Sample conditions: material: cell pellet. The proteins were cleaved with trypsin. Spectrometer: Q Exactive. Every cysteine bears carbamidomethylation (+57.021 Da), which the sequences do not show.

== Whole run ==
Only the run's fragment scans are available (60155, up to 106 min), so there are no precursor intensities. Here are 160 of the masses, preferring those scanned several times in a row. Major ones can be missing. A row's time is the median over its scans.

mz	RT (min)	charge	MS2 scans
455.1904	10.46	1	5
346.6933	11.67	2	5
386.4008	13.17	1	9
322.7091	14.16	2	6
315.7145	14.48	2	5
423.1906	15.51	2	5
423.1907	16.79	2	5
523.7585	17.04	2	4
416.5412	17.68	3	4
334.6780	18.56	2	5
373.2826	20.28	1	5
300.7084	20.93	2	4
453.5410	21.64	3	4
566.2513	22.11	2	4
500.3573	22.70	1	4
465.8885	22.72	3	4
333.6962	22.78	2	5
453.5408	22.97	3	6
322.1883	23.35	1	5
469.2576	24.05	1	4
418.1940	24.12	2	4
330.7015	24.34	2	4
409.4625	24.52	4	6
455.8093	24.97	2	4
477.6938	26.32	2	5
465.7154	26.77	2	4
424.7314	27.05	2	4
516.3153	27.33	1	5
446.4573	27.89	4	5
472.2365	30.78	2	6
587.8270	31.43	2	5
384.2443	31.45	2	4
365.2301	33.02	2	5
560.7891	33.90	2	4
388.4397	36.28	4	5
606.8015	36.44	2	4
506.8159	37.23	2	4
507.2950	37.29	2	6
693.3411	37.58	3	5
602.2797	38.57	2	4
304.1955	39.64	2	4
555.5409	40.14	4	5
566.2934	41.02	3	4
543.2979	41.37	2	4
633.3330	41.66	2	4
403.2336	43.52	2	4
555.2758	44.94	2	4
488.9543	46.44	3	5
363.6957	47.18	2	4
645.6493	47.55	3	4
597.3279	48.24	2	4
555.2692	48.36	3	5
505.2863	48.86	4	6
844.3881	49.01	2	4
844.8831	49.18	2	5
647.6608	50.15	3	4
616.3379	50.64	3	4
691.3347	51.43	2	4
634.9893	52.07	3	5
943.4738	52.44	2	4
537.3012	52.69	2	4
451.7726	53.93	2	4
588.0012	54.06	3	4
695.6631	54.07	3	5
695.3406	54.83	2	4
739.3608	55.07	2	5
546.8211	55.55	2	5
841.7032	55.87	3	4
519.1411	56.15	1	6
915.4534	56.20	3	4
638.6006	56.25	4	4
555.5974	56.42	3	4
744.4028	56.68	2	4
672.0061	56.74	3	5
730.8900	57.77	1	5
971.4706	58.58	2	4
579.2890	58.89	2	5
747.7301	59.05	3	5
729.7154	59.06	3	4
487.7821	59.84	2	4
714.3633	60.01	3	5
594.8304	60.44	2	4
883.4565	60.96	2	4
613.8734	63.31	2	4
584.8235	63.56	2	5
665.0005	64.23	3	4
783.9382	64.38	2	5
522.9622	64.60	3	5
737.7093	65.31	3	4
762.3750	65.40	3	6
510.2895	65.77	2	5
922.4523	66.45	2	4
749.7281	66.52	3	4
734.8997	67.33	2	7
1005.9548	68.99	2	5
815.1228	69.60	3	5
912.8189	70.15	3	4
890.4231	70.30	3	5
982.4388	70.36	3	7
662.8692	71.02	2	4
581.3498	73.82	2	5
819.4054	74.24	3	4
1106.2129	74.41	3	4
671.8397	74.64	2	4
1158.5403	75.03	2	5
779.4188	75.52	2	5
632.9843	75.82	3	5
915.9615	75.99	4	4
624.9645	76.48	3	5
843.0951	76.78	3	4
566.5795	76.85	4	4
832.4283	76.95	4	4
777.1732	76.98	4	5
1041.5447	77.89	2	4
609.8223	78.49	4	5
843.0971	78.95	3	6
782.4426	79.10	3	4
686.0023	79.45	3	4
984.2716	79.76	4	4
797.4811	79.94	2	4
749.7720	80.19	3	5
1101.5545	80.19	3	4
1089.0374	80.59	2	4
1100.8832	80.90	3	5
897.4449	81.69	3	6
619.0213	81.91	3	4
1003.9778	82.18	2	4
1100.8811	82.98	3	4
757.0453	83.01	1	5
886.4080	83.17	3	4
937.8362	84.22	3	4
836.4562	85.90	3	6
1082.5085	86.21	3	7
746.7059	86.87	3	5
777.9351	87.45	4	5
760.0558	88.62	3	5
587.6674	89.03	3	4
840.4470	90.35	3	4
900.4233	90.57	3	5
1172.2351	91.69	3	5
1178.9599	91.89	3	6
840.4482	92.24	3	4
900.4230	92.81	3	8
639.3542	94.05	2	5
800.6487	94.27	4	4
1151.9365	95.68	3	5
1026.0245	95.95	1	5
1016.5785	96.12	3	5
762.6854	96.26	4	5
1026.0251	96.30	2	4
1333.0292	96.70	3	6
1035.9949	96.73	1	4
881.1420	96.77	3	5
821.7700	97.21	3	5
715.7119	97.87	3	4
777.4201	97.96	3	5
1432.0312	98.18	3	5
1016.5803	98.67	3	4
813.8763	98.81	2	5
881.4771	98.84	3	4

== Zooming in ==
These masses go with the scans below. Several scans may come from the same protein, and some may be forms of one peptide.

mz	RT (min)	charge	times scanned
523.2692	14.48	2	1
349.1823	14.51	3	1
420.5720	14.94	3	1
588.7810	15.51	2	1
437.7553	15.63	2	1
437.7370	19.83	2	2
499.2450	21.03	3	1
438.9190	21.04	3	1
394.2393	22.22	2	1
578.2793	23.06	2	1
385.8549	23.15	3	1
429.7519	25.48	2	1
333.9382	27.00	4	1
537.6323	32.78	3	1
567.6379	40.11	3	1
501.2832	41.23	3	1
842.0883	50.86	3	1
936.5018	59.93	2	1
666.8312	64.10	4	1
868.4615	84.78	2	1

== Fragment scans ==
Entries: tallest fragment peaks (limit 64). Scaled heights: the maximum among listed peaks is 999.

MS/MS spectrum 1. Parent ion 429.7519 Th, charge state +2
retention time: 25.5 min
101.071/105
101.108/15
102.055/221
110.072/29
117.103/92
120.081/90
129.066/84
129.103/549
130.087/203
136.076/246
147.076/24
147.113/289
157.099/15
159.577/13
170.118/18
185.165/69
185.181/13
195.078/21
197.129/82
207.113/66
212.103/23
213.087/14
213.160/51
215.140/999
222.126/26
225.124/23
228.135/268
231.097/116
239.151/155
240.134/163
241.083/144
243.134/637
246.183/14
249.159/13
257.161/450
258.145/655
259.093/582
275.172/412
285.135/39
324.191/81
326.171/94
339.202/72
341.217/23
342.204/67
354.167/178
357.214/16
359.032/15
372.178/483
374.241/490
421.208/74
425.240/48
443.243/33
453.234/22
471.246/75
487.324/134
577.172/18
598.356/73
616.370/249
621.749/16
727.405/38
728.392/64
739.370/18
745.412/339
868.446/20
What each peak is:
m/z 147.113: y1 +K
m/z 275.172: y2 +Q
m/z 374.241: y3 +V
m/z 487.324: y4 +I
m/z 616.370: y5 +E
m/z 745.412: y6 +E
m/z 243.134: b2 +IE
m/z 372.178: b3 +E
m/z 129.103: y1-H2O
m/z 130.087: y1-NH3
m/z 257.161: y2-H2O
m/z 258.145: y2-NH3
m/z 357.214: y3-NH3
m/z 598.356: y5-H2O
m/z 727.405: y6-H2O
m/z 225.124: b2-H2O
m/z 354.167: b3-H2O
m/z 215.140: a2
m/z 185.165: int IV-CO
m/z 213.160: int IV
m/z 228.135: int VQ
m/z 231.097: int EE-CO
m/z 241.083: int EE-H2O
m/z 259.093: int EE
m/z 324.191: int EIV-H2O
m/z 341.217: int IVQ
m/z 342.204: int EIV
m/z 471.246: int EEIV
m/z 101.071: immonium Q
m/z 101.108: immonium K
m/z 102.055: immonium E
Potential peptides:
1. IEEIVQK (prob. 99%)
From: Ribonuclease Y (rny, A0A0B7GVG2, Treponema phagedenis)

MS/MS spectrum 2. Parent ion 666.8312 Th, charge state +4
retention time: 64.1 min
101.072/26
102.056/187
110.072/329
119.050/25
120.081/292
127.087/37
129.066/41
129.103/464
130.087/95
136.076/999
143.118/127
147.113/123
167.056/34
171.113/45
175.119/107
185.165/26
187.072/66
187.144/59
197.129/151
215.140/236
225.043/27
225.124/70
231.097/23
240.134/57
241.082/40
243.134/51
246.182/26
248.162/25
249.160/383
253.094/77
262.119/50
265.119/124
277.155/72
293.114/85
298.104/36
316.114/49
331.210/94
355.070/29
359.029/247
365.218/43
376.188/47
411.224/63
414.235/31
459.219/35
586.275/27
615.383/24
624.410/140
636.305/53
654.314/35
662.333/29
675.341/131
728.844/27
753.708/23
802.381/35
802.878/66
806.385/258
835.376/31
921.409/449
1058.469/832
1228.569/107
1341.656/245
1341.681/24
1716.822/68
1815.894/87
What each peak is:
m/z 175.119: y1 +R
m/z 331.210: y3 +GV
m/z 675.341: y6 +SQE
m/z 806.385: y7 +M
m/z 921.409: y8 +D
m/z 1058.469: y9 +H
m/z 586.275: y10^2 +I
m/z 1228.569: y11 +G
m/z 1341.656: y12 +L
m/z 728.844: y13^2 +D
m/z 802.381: y14^2 +F
m/z 1716.822: y15 +L
m/z 1815.894: y16 +V
m/z 753.708: y20^3
m/z 277.155: b2 +IY
m/z 662.333: b11^2
m/z 249.160: a2
m/z 143.118: int LG-CO
m/z 171.113: int LG
m/z 187.072: int EG
m/z 253.094: int HD
m/z 265.119: int YE-CO
m/z 293.114: int YE
m/z 298.104: int EEG-H2O
m/z 316.114: int EEG
m/z 376.188: int LFD
m/z 414.235: int GEKV
m/z 101.072: immonium Q
m/z 102.056: immonium E
m/z 110.072: immonium H
m/z 120.081: immonium F
m/z 136.076: immonium Y
m/z 802.878: y14^2 M+1
Potential peptides:
1. IYEEGEKVLFDLGIHDMSQEGVR (prob. 99%)
From: Ribonuclease Y (rny, A0A0B7GVG2, Treponema phagedenis)

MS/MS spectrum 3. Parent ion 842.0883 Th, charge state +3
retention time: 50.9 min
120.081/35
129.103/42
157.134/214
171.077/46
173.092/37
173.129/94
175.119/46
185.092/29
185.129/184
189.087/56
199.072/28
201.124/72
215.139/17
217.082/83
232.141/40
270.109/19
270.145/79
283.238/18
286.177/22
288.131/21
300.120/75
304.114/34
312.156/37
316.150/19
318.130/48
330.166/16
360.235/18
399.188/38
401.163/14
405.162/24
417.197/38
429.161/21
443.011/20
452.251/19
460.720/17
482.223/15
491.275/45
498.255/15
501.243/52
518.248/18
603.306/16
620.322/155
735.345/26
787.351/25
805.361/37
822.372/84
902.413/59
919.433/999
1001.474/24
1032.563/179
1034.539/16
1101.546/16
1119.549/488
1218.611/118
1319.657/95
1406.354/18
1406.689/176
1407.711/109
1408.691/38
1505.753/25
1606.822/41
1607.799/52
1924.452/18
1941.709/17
What each peak is:
m/z 175.119: y1 +R
m/z 232.141: y2 +G
m/z 360.235: y3 +K
m/z 491.275: y4 +M
m/z 620.322: y5 +E
m/z 735.345: y6 +D
m/z 822.372: y7 +S
m/z 919.433: y8 +P
m/z 1119.549: y10 +SL
m/z 1218.611: y11 +V
m/z 1319.657: y12 +T
m/z 1406.689: y13 +S
m/z 1505.753: y14 +V
m/z 1606.822: y15 +T
m/z 185.129: b2 +LA
m/z 286.177: b3 +T
m/z 603.306: b6 +DTT
m/z 805.361: b8 +SD
m/z 902.413: y8-NH3
m/z 1101.546: y10-H2O
m/z 787.351: b8-H2O
m/z 1001.474: b10-H2O
m/z 157.134: a2
m/z 171.077: int TS-H2O
m/z 173.092: int AT
m/z 173.129: int TV-CO
m/z 185.092: int PS
m/z 189.087: int TS
m/z 199.072: int TD-H2O
m/z 201.124: int TV
m/z 215.139: int IT
m/z 217.082: int TD
m/z 300.120: int PSD
m/z 304.114: int TSD
m/z 312.156: int DIT-H2O
m/z 316.150: int SDI
m/z 318.130: int TDT
m/z 330.166: int DIT
m/z 405.162: int DTTS
m/z 417.197: int TSDI
m/z 429.161: int PSDE
Potential peptides:
1. LATDTTSDITVSTVSLPSDEMKGR (prob. 99%)
From: Ribonuclease Y (rny, A0A0B7GVG2, Treponema phagedenis)

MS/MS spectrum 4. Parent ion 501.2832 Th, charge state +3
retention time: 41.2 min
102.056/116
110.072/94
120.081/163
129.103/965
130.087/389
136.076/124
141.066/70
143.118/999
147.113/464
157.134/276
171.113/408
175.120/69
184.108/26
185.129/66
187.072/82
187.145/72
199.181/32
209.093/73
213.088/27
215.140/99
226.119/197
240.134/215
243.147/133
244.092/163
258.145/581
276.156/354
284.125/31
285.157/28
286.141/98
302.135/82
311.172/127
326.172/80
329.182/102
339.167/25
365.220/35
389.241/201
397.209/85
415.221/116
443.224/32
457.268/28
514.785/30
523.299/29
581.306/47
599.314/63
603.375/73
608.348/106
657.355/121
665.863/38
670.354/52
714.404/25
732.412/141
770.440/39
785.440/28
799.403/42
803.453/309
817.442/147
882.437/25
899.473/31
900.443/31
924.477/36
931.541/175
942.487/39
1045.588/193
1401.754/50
What each peak is:
m/z 147.113: y1 +K
m/z 276.156: y2 +E
m/z 389.241: y3 +I
m/z 603.375: y5 +TL
m/z 732.412: y6 +E
m/z 803.453: y7 +A
m/z 931.541: y8 +K
m/z 1045.588: y9 +N
m/z 523.299: y9^2
m/z 608.348: y11^2 +GI
m/z 665.863: y12^2 +D
m/z 1401.754: y13 +A
m/z 171.113: b2 +VA
m/z 286.141: b3 +D
m/z 129.103: y1-H2O
m/z 130.087: y1-NH3
m/z 714.404: y6-H2O
m/z 785.440: y7-H2O
m/z 457.268: y8-H2O^2
m/z 514.785: y9-NH3^2
m/z 657.355: y12-NH3^2
m/z 143.118: a2
m/z 258.145: a3
m/z 187.072: int AD
m/z 187.145: int TL-CO
m/z 215.140: int TL
m/z 243.147: int NK
m/z 244.092: int ADG
m/z 284.125: int AET-H2O
m/z 285.157: int GIN
m/z 302.135: int AET
m/z 311.172: int KAE-H2O
m/z 329.182: int KAE
m/z 415.221: int AETL
m/z 443.224: int NKAE
m/z 102.056: immonium E
Potential peptides:
1. VADGINKAETLIEK with an M+1 precursor (prob. 90%)
From: PTS fructose transporter subunit IIC (fruA, A0A0B7GV04, Treponema phagedenis)

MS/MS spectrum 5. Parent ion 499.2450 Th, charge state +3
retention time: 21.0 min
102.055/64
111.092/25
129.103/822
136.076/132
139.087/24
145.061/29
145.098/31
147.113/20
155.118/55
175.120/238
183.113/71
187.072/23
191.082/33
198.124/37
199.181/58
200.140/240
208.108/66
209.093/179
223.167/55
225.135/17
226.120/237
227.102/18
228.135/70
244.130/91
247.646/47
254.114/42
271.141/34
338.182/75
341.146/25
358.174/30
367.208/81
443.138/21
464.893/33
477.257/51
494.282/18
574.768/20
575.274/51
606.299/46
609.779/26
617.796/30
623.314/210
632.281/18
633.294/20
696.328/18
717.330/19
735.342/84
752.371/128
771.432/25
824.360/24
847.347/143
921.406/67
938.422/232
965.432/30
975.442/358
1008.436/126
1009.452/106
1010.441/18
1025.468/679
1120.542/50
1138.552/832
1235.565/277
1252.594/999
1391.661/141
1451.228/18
What each peak is:
m/z 175.120: y1 +R
m/z 338.182: y2 +Y
m/z 494.282: y3 +R
m/z 247.646: y3^2
m/z 752.371: y5 +EE
m/z 1025.468: y8 +SGE
m/z 1138.552: y9 +L
m/z 1252.594: y10 +N
m/z 244.130: b2 +DK
m/z 358.174: b3 +N
m/z 477.257: y3-NH3
m/z 606.299: y4-NH3
m/z 735.342: y5-NH3
m/z 921.406: y7-NH3
m/z 1008.436: y8-NH3
m/z 1120.542: y9-H2O
m/z 1235.565: y10-NH3
m/z 617.796: y10-H2O^2
m/z 226.120: b2-H2O
m/z 227.102: b2-NH3
m/z 341.146: b3-NH3
m/z 145.061: int SG
m/z 187.072: int GE
m/z 200.140: int NL-CO
m/z 228.135: int NL
m/z 102.055: immonium E
m/z 136.076: immonium Y
Potential peptides:
1. DKNLSGEEERYR (prob. 99%)
From: Ribonuclease Y (rny, A0A0B7GVG2, Treponema phagedenis)

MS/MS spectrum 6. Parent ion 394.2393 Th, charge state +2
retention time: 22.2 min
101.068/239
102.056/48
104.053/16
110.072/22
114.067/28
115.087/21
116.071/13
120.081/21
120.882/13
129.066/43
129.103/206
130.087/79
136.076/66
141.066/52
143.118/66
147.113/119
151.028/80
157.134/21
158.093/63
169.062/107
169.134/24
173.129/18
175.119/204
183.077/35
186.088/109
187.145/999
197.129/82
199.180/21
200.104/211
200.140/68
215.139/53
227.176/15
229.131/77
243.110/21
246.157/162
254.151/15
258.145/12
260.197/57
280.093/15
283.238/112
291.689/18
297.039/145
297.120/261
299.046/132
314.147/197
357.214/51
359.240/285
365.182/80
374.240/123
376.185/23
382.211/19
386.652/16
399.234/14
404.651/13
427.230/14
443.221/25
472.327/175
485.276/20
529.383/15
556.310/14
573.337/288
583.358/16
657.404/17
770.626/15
What each peak is:
m/z 147.113: y1 +K
m/z 260.197: y2 +L
m/z 374.240: y3 +N
m/z 573.337: y5 +AQ
m/z 215.139: b2 +TI
m/z 129.103: y1-H2O
m/z 130.087: y1-NH3
m/z 357.214: y3-NH3
m/z 485.276: y4-NH3
m/z 556.310: y5-NH3
m/z 197.129: b2-H2O
m/z 187.145: a2
m/z 314.147: int AQN
m/z 427.230: int IAQN
Potential peptides:
1. TIAQNLK (prob. 70%)
From: 1-acyl-sn-glycerol-3-phosphate acyltransferase (FUT82_06700, A0AAE6ISZ9, Treponema phagedenis), if the peptide is right

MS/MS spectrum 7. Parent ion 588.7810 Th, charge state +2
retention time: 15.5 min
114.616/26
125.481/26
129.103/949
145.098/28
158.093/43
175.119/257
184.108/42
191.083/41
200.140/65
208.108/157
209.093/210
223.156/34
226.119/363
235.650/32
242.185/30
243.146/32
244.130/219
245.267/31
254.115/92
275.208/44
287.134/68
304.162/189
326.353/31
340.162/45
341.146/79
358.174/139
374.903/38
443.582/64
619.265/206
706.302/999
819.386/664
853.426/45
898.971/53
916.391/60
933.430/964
Against scan 5, the neutral mass is about 319.17 Da lighter. The peaks in common include scan 5's b2, b3 and y1. Shifted by that mass: scan 5's y8 to 706.302 (y6 here), y9 to 819.386 (y7 here), y10 to 933.430 (y8 here).
What each peak is:
m/z 175.119: y1 +R
m/z 304.162: y2 +E
m/z 619.265: y5 +GEE
m/z 706.302: y6 +S
m/z 819.386: y7 +L
m/z 933.430: y8 +N
m/z 244.130: b2 +DK
m/z 358.174: b3 +N
m/z 158.093: y1-NH3
m/z 287.134: y2-NH3
m/z 226.119: b2-H2O
m/z 340.162: b3-H2O
m/z 341.146: b3-NH3
m/z 243.146: int KN
Potential peptides:
1. DKNLSGEEER (prob. 99%)
From: Ribonuclease Y (rny, A0A0B7GVG2, Treponema phagedenis)

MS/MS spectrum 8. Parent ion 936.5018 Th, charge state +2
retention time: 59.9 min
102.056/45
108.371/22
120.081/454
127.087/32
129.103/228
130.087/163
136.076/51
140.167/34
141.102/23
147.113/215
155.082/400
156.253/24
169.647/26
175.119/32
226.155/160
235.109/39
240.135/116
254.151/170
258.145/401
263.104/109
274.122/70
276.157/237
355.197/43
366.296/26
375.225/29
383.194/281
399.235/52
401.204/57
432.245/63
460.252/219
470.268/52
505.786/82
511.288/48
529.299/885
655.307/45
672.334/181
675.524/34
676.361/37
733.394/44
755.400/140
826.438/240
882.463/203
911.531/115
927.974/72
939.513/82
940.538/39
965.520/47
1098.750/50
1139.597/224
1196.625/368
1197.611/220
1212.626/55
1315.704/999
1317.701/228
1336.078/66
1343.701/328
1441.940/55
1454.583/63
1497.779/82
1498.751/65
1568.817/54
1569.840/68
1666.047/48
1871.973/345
What each peak is:
m/z 147.113: y1 +K
m/z 276.157: y2 +E
m/z 375.225: y3 +V
m/z 432.245: y4 +G
m/z 529.299: y5 +P
m/z 676.361: y6 +F
m/z 733.394: y7 +G
m/z 399.235: b3 +RLE
m/z 755.400: b6 +NLE
m/z 826.438: b7 +A
m/z 939.513: b8 +I
m/z 470.268: b8^2
m/z 505.786: b9^2 +A
m/z 1139.597: b10 +E
m/z 1196.625: b11 +G
m/z 1343.701: b12 +F
m/z 1497.779: b14 +PG
m/z 129.103: y1-H2O
m/z 130.087: y1-NH3
m/z 258.145: y2-H2O
m/z 511.288: y5-H2O
m/z 911.531: a8
m/z 1315.704: a12
m/z 927.974: precursor-NH3^2
m/z 127.087: int PG-CO
m/z 155.082: int PG
m/z 254.151: int PGV
m/z 383.194: int PGVE
m/z 102.056: immonium E
m/z 120.081: immonium F
Potential peptides:
1. RLENLEAIAEGFPGVEK (prob. 99%)
From: Ribonuclease Y (rny, A0A0B7GVG2, Treponema phagedenis)

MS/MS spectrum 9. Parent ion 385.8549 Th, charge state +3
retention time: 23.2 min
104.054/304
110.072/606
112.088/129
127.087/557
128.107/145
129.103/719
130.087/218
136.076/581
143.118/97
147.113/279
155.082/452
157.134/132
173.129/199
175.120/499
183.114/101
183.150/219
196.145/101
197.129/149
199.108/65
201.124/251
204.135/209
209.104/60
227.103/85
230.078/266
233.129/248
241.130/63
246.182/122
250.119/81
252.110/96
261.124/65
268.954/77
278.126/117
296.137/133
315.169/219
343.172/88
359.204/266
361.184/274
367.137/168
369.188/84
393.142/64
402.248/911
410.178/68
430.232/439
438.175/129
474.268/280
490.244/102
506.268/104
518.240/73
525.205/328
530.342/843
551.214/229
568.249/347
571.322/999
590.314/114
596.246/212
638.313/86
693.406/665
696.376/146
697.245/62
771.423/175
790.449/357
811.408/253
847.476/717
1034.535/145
What each peak is:
m/z 147.113: y1 +K
m/z 246.182: y2 +V
m/z 638.313: y5 +DNY
m/z 518.240: b4
m/z 129.103: y1-H2O
m/z 130.087: y1-NH3
m/z 506.268: y4-NH3
m/z 369.188: b3-H2O
m/z 359.204: a3
m/z 490.244: a4
m/z 104.054: immonium M
m/z 112.088: immonium R-NH3
m/z 136.076: immonium Y
Potential peptides:
1. RETMDNYVK (prob. 90%)
From: Ribonuclease Y (rny, A0A0B7GVG2, Treponema phagedenis)
Probable second peptide in the scan: SAHNDAVGPYKGGIR, charge 4, m/z 386.20; its peaks: y1 175.120, b3 296.137, y4 402.248, b4 410.178, b5 525.205, y5 530.342, b6 596.246, y6 693.406, y8 847.476

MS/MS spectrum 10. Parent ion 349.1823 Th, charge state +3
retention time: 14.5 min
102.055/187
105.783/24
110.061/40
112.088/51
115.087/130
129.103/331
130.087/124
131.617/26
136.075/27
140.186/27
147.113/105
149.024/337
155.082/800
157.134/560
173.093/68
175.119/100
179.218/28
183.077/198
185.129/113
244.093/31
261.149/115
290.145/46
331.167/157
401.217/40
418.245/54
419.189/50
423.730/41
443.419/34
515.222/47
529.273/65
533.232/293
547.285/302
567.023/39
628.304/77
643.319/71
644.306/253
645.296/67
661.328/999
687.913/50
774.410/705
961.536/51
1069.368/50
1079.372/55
What each peak is:
m/z 147.113: y1 +K
m/z 418.245: y3 +RD
m/z 547.285: y4 +E
m/z 661.328: y5 +N
m/z 331.167: y5^2
m/z 774.410: y6 +L
m/z 628.304: b6
m/z 129.103: y1-H2O
m/z 130.087: y1-NH3
m/z 401.217: y3-NH3
m/z 529.273: y4-H2O
m/z 643.319: y5-H2O
m/z 644.306: y5-NH3
m/z 183.077: b2-H2O
m/z 102.055: a1
m/z 173.093: a2
m/z 157.134: int AL-CO
m/z 185.129: int AL
m/z 244.093: int NE
m/z 515.222: int NERD
m/z 112.088: immonium R-NH3
Potential peptides:
1. EAALNERDK (prob. 99%)
From: Ribonuclease Y (rny, A0A0B7GVG2, Treponema phagedenis)

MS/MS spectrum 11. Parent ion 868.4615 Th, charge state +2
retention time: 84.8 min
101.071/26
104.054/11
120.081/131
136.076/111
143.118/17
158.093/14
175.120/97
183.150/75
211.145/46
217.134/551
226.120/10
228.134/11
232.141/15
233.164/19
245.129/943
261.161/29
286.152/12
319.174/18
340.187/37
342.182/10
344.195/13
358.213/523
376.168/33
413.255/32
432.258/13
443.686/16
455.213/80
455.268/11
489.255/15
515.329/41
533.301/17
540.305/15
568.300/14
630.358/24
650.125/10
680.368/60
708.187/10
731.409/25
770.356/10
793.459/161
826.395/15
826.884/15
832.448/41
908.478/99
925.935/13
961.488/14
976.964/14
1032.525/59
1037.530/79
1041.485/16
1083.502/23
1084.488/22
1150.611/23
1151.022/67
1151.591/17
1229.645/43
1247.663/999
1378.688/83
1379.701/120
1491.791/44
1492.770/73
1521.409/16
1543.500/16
What each peak is:
m/z 175.120: y1 +R
m/z 232.141: y2 +G
m/z 319.174: y3 +S
m/z 432.258: y4 +I
m/z 533.301: y5 +T
m/z 680.368: y6 +F
m/z 793.459: y7 +I
m/z 908.478: y8 +D
m/z 1037.530: y9 +E
m/z 1150.611: y10 +I
m/z 1247.663: y11 +P
m/z 1378.688: y12 +M
m/z 1491.791: y13 +L
m/z 245.129: b2 +PF
m/z 358.213: b3 +L
m/z 489.255: b4 +M
m/z 158.093: y1-NH3
m/z 1229.645: y11-H2O
m/z 568.300: b5-H2O
m/z 217.134: a2
m/z 183.150: int PI-CO
m/z 211.145: int PI
m/z 233.164: int FL-CO
m/z 261.161: int FL
m/z 340.187: int PIE
m/z 342.182: int LMP
m/z 455.213: int PIED
m/z 455.268: int LMPI
m/z 104.054: immonium M
m/z 120.081: immonium F
m/z 1379.701: y12 M+1
Potential peptides:
1. PFLMPIEDIFTISGR (prob. 90%)
From: Elongation factor Tu (tufA, A0A0B7GXP9, Treponema phagedenis)

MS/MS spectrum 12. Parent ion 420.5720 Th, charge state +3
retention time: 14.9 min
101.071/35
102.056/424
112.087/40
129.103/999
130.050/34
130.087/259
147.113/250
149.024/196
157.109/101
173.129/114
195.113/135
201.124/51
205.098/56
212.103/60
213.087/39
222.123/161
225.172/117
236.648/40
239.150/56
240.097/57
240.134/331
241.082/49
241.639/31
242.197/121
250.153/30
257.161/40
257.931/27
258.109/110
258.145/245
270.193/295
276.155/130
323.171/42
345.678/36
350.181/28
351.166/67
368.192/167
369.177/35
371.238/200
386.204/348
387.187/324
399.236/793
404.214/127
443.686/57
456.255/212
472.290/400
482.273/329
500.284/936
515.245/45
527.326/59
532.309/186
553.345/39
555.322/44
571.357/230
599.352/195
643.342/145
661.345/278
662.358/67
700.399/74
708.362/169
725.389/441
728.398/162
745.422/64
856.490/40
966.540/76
What each peak is:
m/z 147.113: y1 +K
m/z 276.155: y2 +E
m/z 404.214: y3 +Q
m/z 532.309: y4 +K
m/z 270.193: b2 +RL
m/z 399.236: b3 +E
m/z 500.284: b4 +T
m/z 599.352: b5 +V
m/z 728.398: b6 +E
m/z 856.490: b7 +K
m/z 129.103: y1-H2O
m/z 130.087: y1-NH3
m/z 258.145: y2-H2O
m/z 386.204: y3-H2O
m/z 387.187: y3-NH3
m/z 643.342: y5-H2O
m/z 482.273: b4-H2O
m/z 241.639: b4-H2O^2
m/z 966.540: b8-H2O
m/z 242.197: a2
m/z 371.238: a3
m/z 472.290: a4
m/z 571.357: a5
m/z 700.399: a6
m/z 173.129: int TV-CO
m/z 201.124: int TV
m/z 240.097: int QE-H2O
m/z 257.161: int KQ
m/z 258.109: int QE
m/z 515.245: int EKQE
m/z 101.071: immonium Q
m/z 102.056: immonium E
m/z 112.087: immonium R-NH3
Potential peptides:
1. RLETVEKQEK (prob. 99%)
From: Ribonuclease Y (rny, A0A0B7GVG2, Treponema phagedenis)

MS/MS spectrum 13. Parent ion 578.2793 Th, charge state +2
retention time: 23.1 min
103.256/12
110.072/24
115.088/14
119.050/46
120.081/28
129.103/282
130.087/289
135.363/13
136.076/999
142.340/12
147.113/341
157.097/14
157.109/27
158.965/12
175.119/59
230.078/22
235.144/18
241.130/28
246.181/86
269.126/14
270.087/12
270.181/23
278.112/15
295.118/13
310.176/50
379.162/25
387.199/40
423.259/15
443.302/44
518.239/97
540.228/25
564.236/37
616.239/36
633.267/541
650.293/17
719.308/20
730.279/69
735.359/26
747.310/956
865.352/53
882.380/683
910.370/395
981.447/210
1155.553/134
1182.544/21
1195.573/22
The same neutral mass as scan 9, at another charge and at about the same time. Recurring here: that scan's b4, y1 and y2.
What each peak is:
m/z 147.113: y1 +K
m/z 246.181: y2 +V
m/z 387.199: b3 +RET
m/z 518.239: b4 +M
m/z 633.267: b5 +D
m/z 747.310: b6 +N
m/z 910.370: b7 +Y
m/z 129.103: y1-H2O
m/z 130.087: y1-NH3
m/z 269.126: b2-NH3
m/z 616.239: b5-NH3
m/z 730.279: b6-NH3
m/z 882.380: a7
m/z 1155.553: precursor
m/z 230.078: int DN
m/z 278.112: int NY
m/z 136.076: immonium Y
Potential peptides:
1. RETMDNYVK (prob. 99%)
From: Ribonuclease Y (rny, A0A0B7GVG2, Treponema phagedenis)

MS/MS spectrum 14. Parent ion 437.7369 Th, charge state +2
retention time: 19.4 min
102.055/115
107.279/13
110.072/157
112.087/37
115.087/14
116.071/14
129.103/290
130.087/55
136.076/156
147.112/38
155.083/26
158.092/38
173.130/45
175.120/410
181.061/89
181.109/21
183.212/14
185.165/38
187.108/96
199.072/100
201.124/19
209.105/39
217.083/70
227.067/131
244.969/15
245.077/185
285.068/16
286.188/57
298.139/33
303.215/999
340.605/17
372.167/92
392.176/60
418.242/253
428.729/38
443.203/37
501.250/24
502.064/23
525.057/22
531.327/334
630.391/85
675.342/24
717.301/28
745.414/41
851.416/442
What each peak is:
m/z 175.120: y1 +R
m/z 303.215: y2 +K
m/z 418.242: y3 +D
m/z 531.327: y4 +L
m/z 630.391: y5 +V
m/z 745.414: y6 +D
m/z 245.077: b2 +ED
m/z 158.092: y1-NH3
m/z 286.188: y2-NH3
m/z 227.067: b2-H2O
m/z 102.055: a1
m/z 217.083: a2
m/z 428.729: precursor-H2O^2
m/z 112.087: immonium R-NH3
Potential peptides:
1. EDVLDKR (prob. 99%)
From: Ribonuclease Y (rny, A0A0B7GVG2, Treponema phagedenis)

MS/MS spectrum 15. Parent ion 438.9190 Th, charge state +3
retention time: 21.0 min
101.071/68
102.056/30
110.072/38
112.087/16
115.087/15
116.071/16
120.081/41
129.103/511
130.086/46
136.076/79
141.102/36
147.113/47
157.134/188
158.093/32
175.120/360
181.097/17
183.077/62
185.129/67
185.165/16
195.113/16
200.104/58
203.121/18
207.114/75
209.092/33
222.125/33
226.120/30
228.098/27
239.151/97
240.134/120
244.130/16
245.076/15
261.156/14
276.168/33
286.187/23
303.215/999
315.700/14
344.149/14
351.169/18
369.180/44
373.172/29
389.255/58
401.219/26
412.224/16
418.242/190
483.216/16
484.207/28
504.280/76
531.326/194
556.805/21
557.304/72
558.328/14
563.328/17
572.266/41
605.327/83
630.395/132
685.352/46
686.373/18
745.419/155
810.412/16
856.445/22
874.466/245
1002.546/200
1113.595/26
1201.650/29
Relative to scan 14, the neutral mass is about 440.28 Da heavier. Recurring here: that scan's y1, y2, y3, y4, y5 and y6. Moved by the same mass: that scan's b2 to 685.352 (b6 here).
What each peak is:
m/z 175.120: y1 +R
m/z 303.215: y2 +K
m/z 418.242: y3 +D
m/z 531.326: y4 +L
m/z 630.395: y5 +V
m/z 315.700: y5^2
m/z 745.419: y6 +D
m/z 874.466: y7 +E
m/z 1201.650: y10 +AQK
m/z 185.129: b2 +LA
m/z 685.352: b6
m/z 158.093: y1-NH3
m/z 286.187: y2-NH3
m/z 401.219: y3-NH3
m/z 856.445: y7-H2O
m/z 1113.595: y9-NH3
m/z 556.805: y9-H2O^2
m/z 557.304: y9-NH3^2
m/z 157.134: a2
m/z 200.104: int AQ
m/z 244.130: int DK
m/z 245.076: int ED
m/z 373.172: int KED
m/z 101.071: immonium Q
m/z 102.056: immonium E
m/z 112.087: immonium R-NH3
Potential peptides:
1. LAQKEDVLDKR (prob. 99%)
From: Ribonuclease Y (rny, A0A0B7GVG2, Treponema phagedenis)

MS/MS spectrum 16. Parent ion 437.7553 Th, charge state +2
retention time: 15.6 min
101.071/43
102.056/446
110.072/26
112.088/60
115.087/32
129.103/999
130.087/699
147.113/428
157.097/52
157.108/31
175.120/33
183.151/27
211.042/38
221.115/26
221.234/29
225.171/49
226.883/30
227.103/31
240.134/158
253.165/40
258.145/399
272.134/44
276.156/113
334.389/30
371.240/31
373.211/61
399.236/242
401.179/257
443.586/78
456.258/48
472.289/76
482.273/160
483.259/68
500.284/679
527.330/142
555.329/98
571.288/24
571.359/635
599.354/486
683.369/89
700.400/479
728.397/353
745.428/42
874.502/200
Relative to scan 12, the neutral mass is about 385.20 Da lighter. The peaks in common include that scan's b3, b4, b5, b6, y1 and y2.
What each peak is:
m/z 147.113: y1 +K
m/z 276.156: y2 +E
m/z 399.236: b3 +RLE
m/z 500.284: b4 +T
m/z 599.354: b5 +V
m/z 728.397: b6 +E
m/z 129.103: y1-H2O
m/z 130.087: y1-NH3
m/z 258.145: y2-H2O
m/z 253.165: b2-NH3
m/z 482.273: b4-H2O
m/z 483.259: b4-NH3
m/z 371.240: a3
m/z 472.289: a4
m/z 571.359: a5
m/z 700.400: a6
m/z 874.502: precursor
m/z 102.056: immonium E
m/z 112.088: immonium R-NH3
Potential peptides:
1. RLETVEK (prob. 90%)
From: Ribonuclease Y (rny, A0A0B7GVG2, Treponema phagedenis)

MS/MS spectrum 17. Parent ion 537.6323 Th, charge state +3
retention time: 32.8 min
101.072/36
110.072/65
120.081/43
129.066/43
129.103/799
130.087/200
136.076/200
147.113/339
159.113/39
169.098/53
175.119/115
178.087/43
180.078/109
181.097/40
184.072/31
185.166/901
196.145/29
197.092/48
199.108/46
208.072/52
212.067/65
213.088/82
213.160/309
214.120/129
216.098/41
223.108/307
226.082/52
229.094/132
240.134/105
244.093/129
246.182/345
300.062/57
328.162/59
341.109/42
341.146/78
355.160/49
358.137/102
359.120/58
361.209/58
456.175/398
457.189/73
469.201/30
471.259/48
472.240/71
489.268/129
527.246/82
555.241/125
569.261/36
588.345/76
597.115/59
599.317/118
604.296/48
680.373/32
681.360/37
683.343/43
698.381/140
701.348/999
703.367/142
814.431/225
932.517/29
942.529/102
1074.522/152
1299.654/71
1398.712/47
What each peak is:
m/z 147.113: y1 +K
m/z 246.182: y2 +V
m/z 361.209: y3 +D
m/z 489.268: y4 +Q
m/z 604.296: y5 +D
m/z 701.348: y6 +P
m/z 814.431: y7 +I
m/z 942.529: y8 +K
m/z 1299.654: y11 +NNE
m/z 213.160: b2 +VL
m/z 129.103: y1-H2O
m/z 130.087: y1-NH3
m/z 471.259: y4-H2O
m/z 472.240: y4-NH3
m/z 185.166: a2
m/z 213.088: int PD
m/z 214.120: int VN
m/z 216.098: int NE-CO
m/z 226.082: int NE-H2O
m/z 229.094: int NN
m/z 244.093: int NE
m/z 328.162: int VNN
m/z 341.146: int PDQ
m/z 358.137: int NNE
m/z 359.120: int DQD
m/z 456.175: int PDQD
m/z 555.241: int PDQDV
m/z 101.072: immonium Q
Potential peptides:
1. VLVNNEKIPDQDVK (prob. 99%)
From: Ribonuclease Y (rny, A0A0B7GVG2, Treponema phagedenis)

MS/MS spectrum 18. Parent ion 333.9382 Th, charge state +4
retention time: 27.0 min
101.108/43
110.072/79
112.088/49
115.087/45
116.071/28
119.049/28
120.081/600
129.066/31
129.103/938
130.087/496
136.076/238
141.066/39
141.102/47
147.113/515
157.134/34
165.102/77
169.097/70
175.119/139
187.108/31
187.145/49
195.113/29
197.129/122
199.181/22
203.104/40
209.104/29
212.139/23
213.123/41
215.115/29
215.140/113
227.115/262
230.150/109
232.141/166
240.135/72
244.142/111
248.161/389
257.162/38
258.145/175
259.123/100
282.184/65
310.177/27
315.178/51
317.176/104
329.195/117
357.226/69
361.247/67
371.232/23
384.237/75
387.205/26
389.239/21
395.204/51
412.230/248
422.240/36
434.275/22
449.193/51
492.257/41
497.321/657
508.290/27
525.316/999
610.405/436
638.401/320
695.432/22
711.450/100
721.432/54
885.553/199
What each peak is:
m/z 175.119: y1 +R
m/z 232.141: y2 +G
m/z 329.195: y3 +P
m/z 165.102: y3^2
m/z 492.257: y4 +Y
m/z 371.232: b3 +KIE
m/z 215.115: y2-NH3
m/z 101.108: a1
m/z 112.088: immonium R-NH3
m/z 136.076: immonium Y
Potential peptides:
1. KIENDLKYPGR (prob. 90%)
From: Ribonuclease Y (rny, A0A0B7GVG2, Treponema phagedenis)

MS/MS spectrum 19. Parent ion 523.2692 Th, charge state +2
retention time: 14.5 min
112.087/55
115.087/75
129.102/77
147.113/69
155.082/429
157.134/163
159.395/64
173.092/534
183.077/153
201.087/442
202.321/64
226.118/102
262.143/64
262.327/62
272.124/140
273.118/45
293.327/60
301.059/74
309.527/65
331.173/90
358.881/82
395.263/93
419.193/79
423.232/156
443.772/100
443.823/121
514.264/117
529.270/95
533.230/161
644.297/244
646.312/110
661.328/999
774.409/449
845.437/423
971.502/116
The same neutral mass as scan 10, at another charge and at about the same time. The peaks in common include that scan's y1, y5, y5^2 and y6.
What each peak is:
m/z 147.113: y1 +K
m/z 262.143: y2 +D
m/z 661.328: y5 +NER
m/z 331.173: y5^2
m/z 774.409: y6 +L
m/z 845.437: y7 +A
m/z 423.232: y7^2
m/z 201.087: b2 +EA
m/z 272.124: b3 +A
m/z 129.102: y1-H2O
m/z 529.270: y4-H2O
m/z 644.297: y5-NH3
m/z 183.077: b2-H2O
m/z 173.092: a2
m/z 514.264: precursor-H2O^2
m/z 112.087: immonium R-NH3
Potential peptides:
1. EAALNERDK (prob. 99%)
From: Ribonuclease Y (rny, A0A0B7GVG2, Treponema phagedenis)

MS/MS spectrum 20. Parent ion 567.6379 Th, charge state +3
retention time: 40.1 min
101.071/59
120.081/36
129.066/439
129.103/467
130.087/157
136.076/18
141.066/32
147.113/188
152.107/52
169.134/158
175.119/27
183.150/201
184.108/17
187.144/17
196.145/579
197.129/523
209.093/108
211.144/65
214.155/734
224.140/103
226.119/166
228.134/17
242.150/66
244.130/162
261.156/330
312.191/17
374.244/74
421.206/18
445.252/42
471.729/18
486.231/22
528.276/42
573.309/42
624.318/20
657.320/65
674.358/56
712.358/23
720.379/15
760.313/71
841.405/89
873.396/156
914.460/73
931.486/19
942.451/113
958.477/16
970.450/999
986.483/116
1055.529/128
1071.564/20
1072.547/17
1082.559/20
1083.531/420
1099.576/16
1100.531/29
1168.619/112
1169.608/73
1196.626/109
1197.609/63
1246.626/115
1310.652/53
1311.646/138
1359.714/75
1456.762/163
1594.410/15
What each peak is:
m/z 175.119: y1 +R
m/z 445.252: y4 +AQA
m/z 573.309: y5 +Q
m/z 674.358: y6 +T
m/z 931.486: y9 +SGL
m/z 528.276: b4
m/z 657.320: b5 +E
m/z 914.460: b8 +ISG
m/z 1310.652: b12-NH3
m/z 101.071: immonium Q
Potential peptides:
1. ERLEEISGLTQAQAR (prob. 90%)
From: Ribonuclease Y (rny, A0A0B7GVG2, Treponema phagedenis)

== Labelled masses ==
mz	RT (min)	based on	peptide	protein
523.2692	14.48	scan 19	EAALNERDK	rny
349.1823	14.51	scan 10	EAALNERDK	rny
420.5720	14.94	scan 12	RLETVEKQEK	rny
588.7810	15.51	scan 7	DKNLSGEEER	rny
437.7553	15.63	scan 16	RLETVEK	rny
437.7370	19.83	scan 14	EDVLDKR	rny
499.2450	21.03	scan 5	DKNLSGEEERYR	rny
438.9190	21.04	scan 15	LAQKEDVLDKR	rny
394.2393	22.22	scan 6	TIAQNLK (uncertain)	1-acyl-sn-glycerol-3-phosphate acyltransferase (A0AAE6ISZ9), if the peptide is right
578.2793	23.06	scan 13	RETMDNYVK	rny
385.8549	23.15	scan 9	RETMDNYVK	rny
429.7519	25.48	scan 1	IEEIVQK	rny
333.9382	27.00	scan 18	KIENDLKYPGR	rny
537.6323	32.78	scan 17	VLVNNEKIPDQDVK	rny
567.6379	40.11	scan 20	ERLEEISGLTQAQAR	rny
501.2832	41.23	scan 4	VADGINKAETLIEK with an M+1 precursor	fruA
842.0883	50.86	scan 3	LATDTTSDITVSTVSLPSDEMKGR	rny
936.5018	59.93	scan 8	RLENLEAIAEGFPGVEK	rny
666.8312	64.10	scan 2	IYEEGEKVLFDLGIHDMSQEGVR	rny
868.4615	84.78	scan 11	PFLMPIEDIFTISGR	tufA

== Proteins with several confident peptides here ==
- Scans 1, 2, 3, 5, 7, 8, 9, 10, 12, 13, 14, 15, 16, 17, 18, 19 and 20: 15 peptides of Ribonuclease Y (rny, A0A0B7GVG2, Treponema phagedenis). These scans cover residues 89-108, 114-147, 192-215, 275-281, 290-312, 426-451, 463-476 and 485-495 of its 511 residues.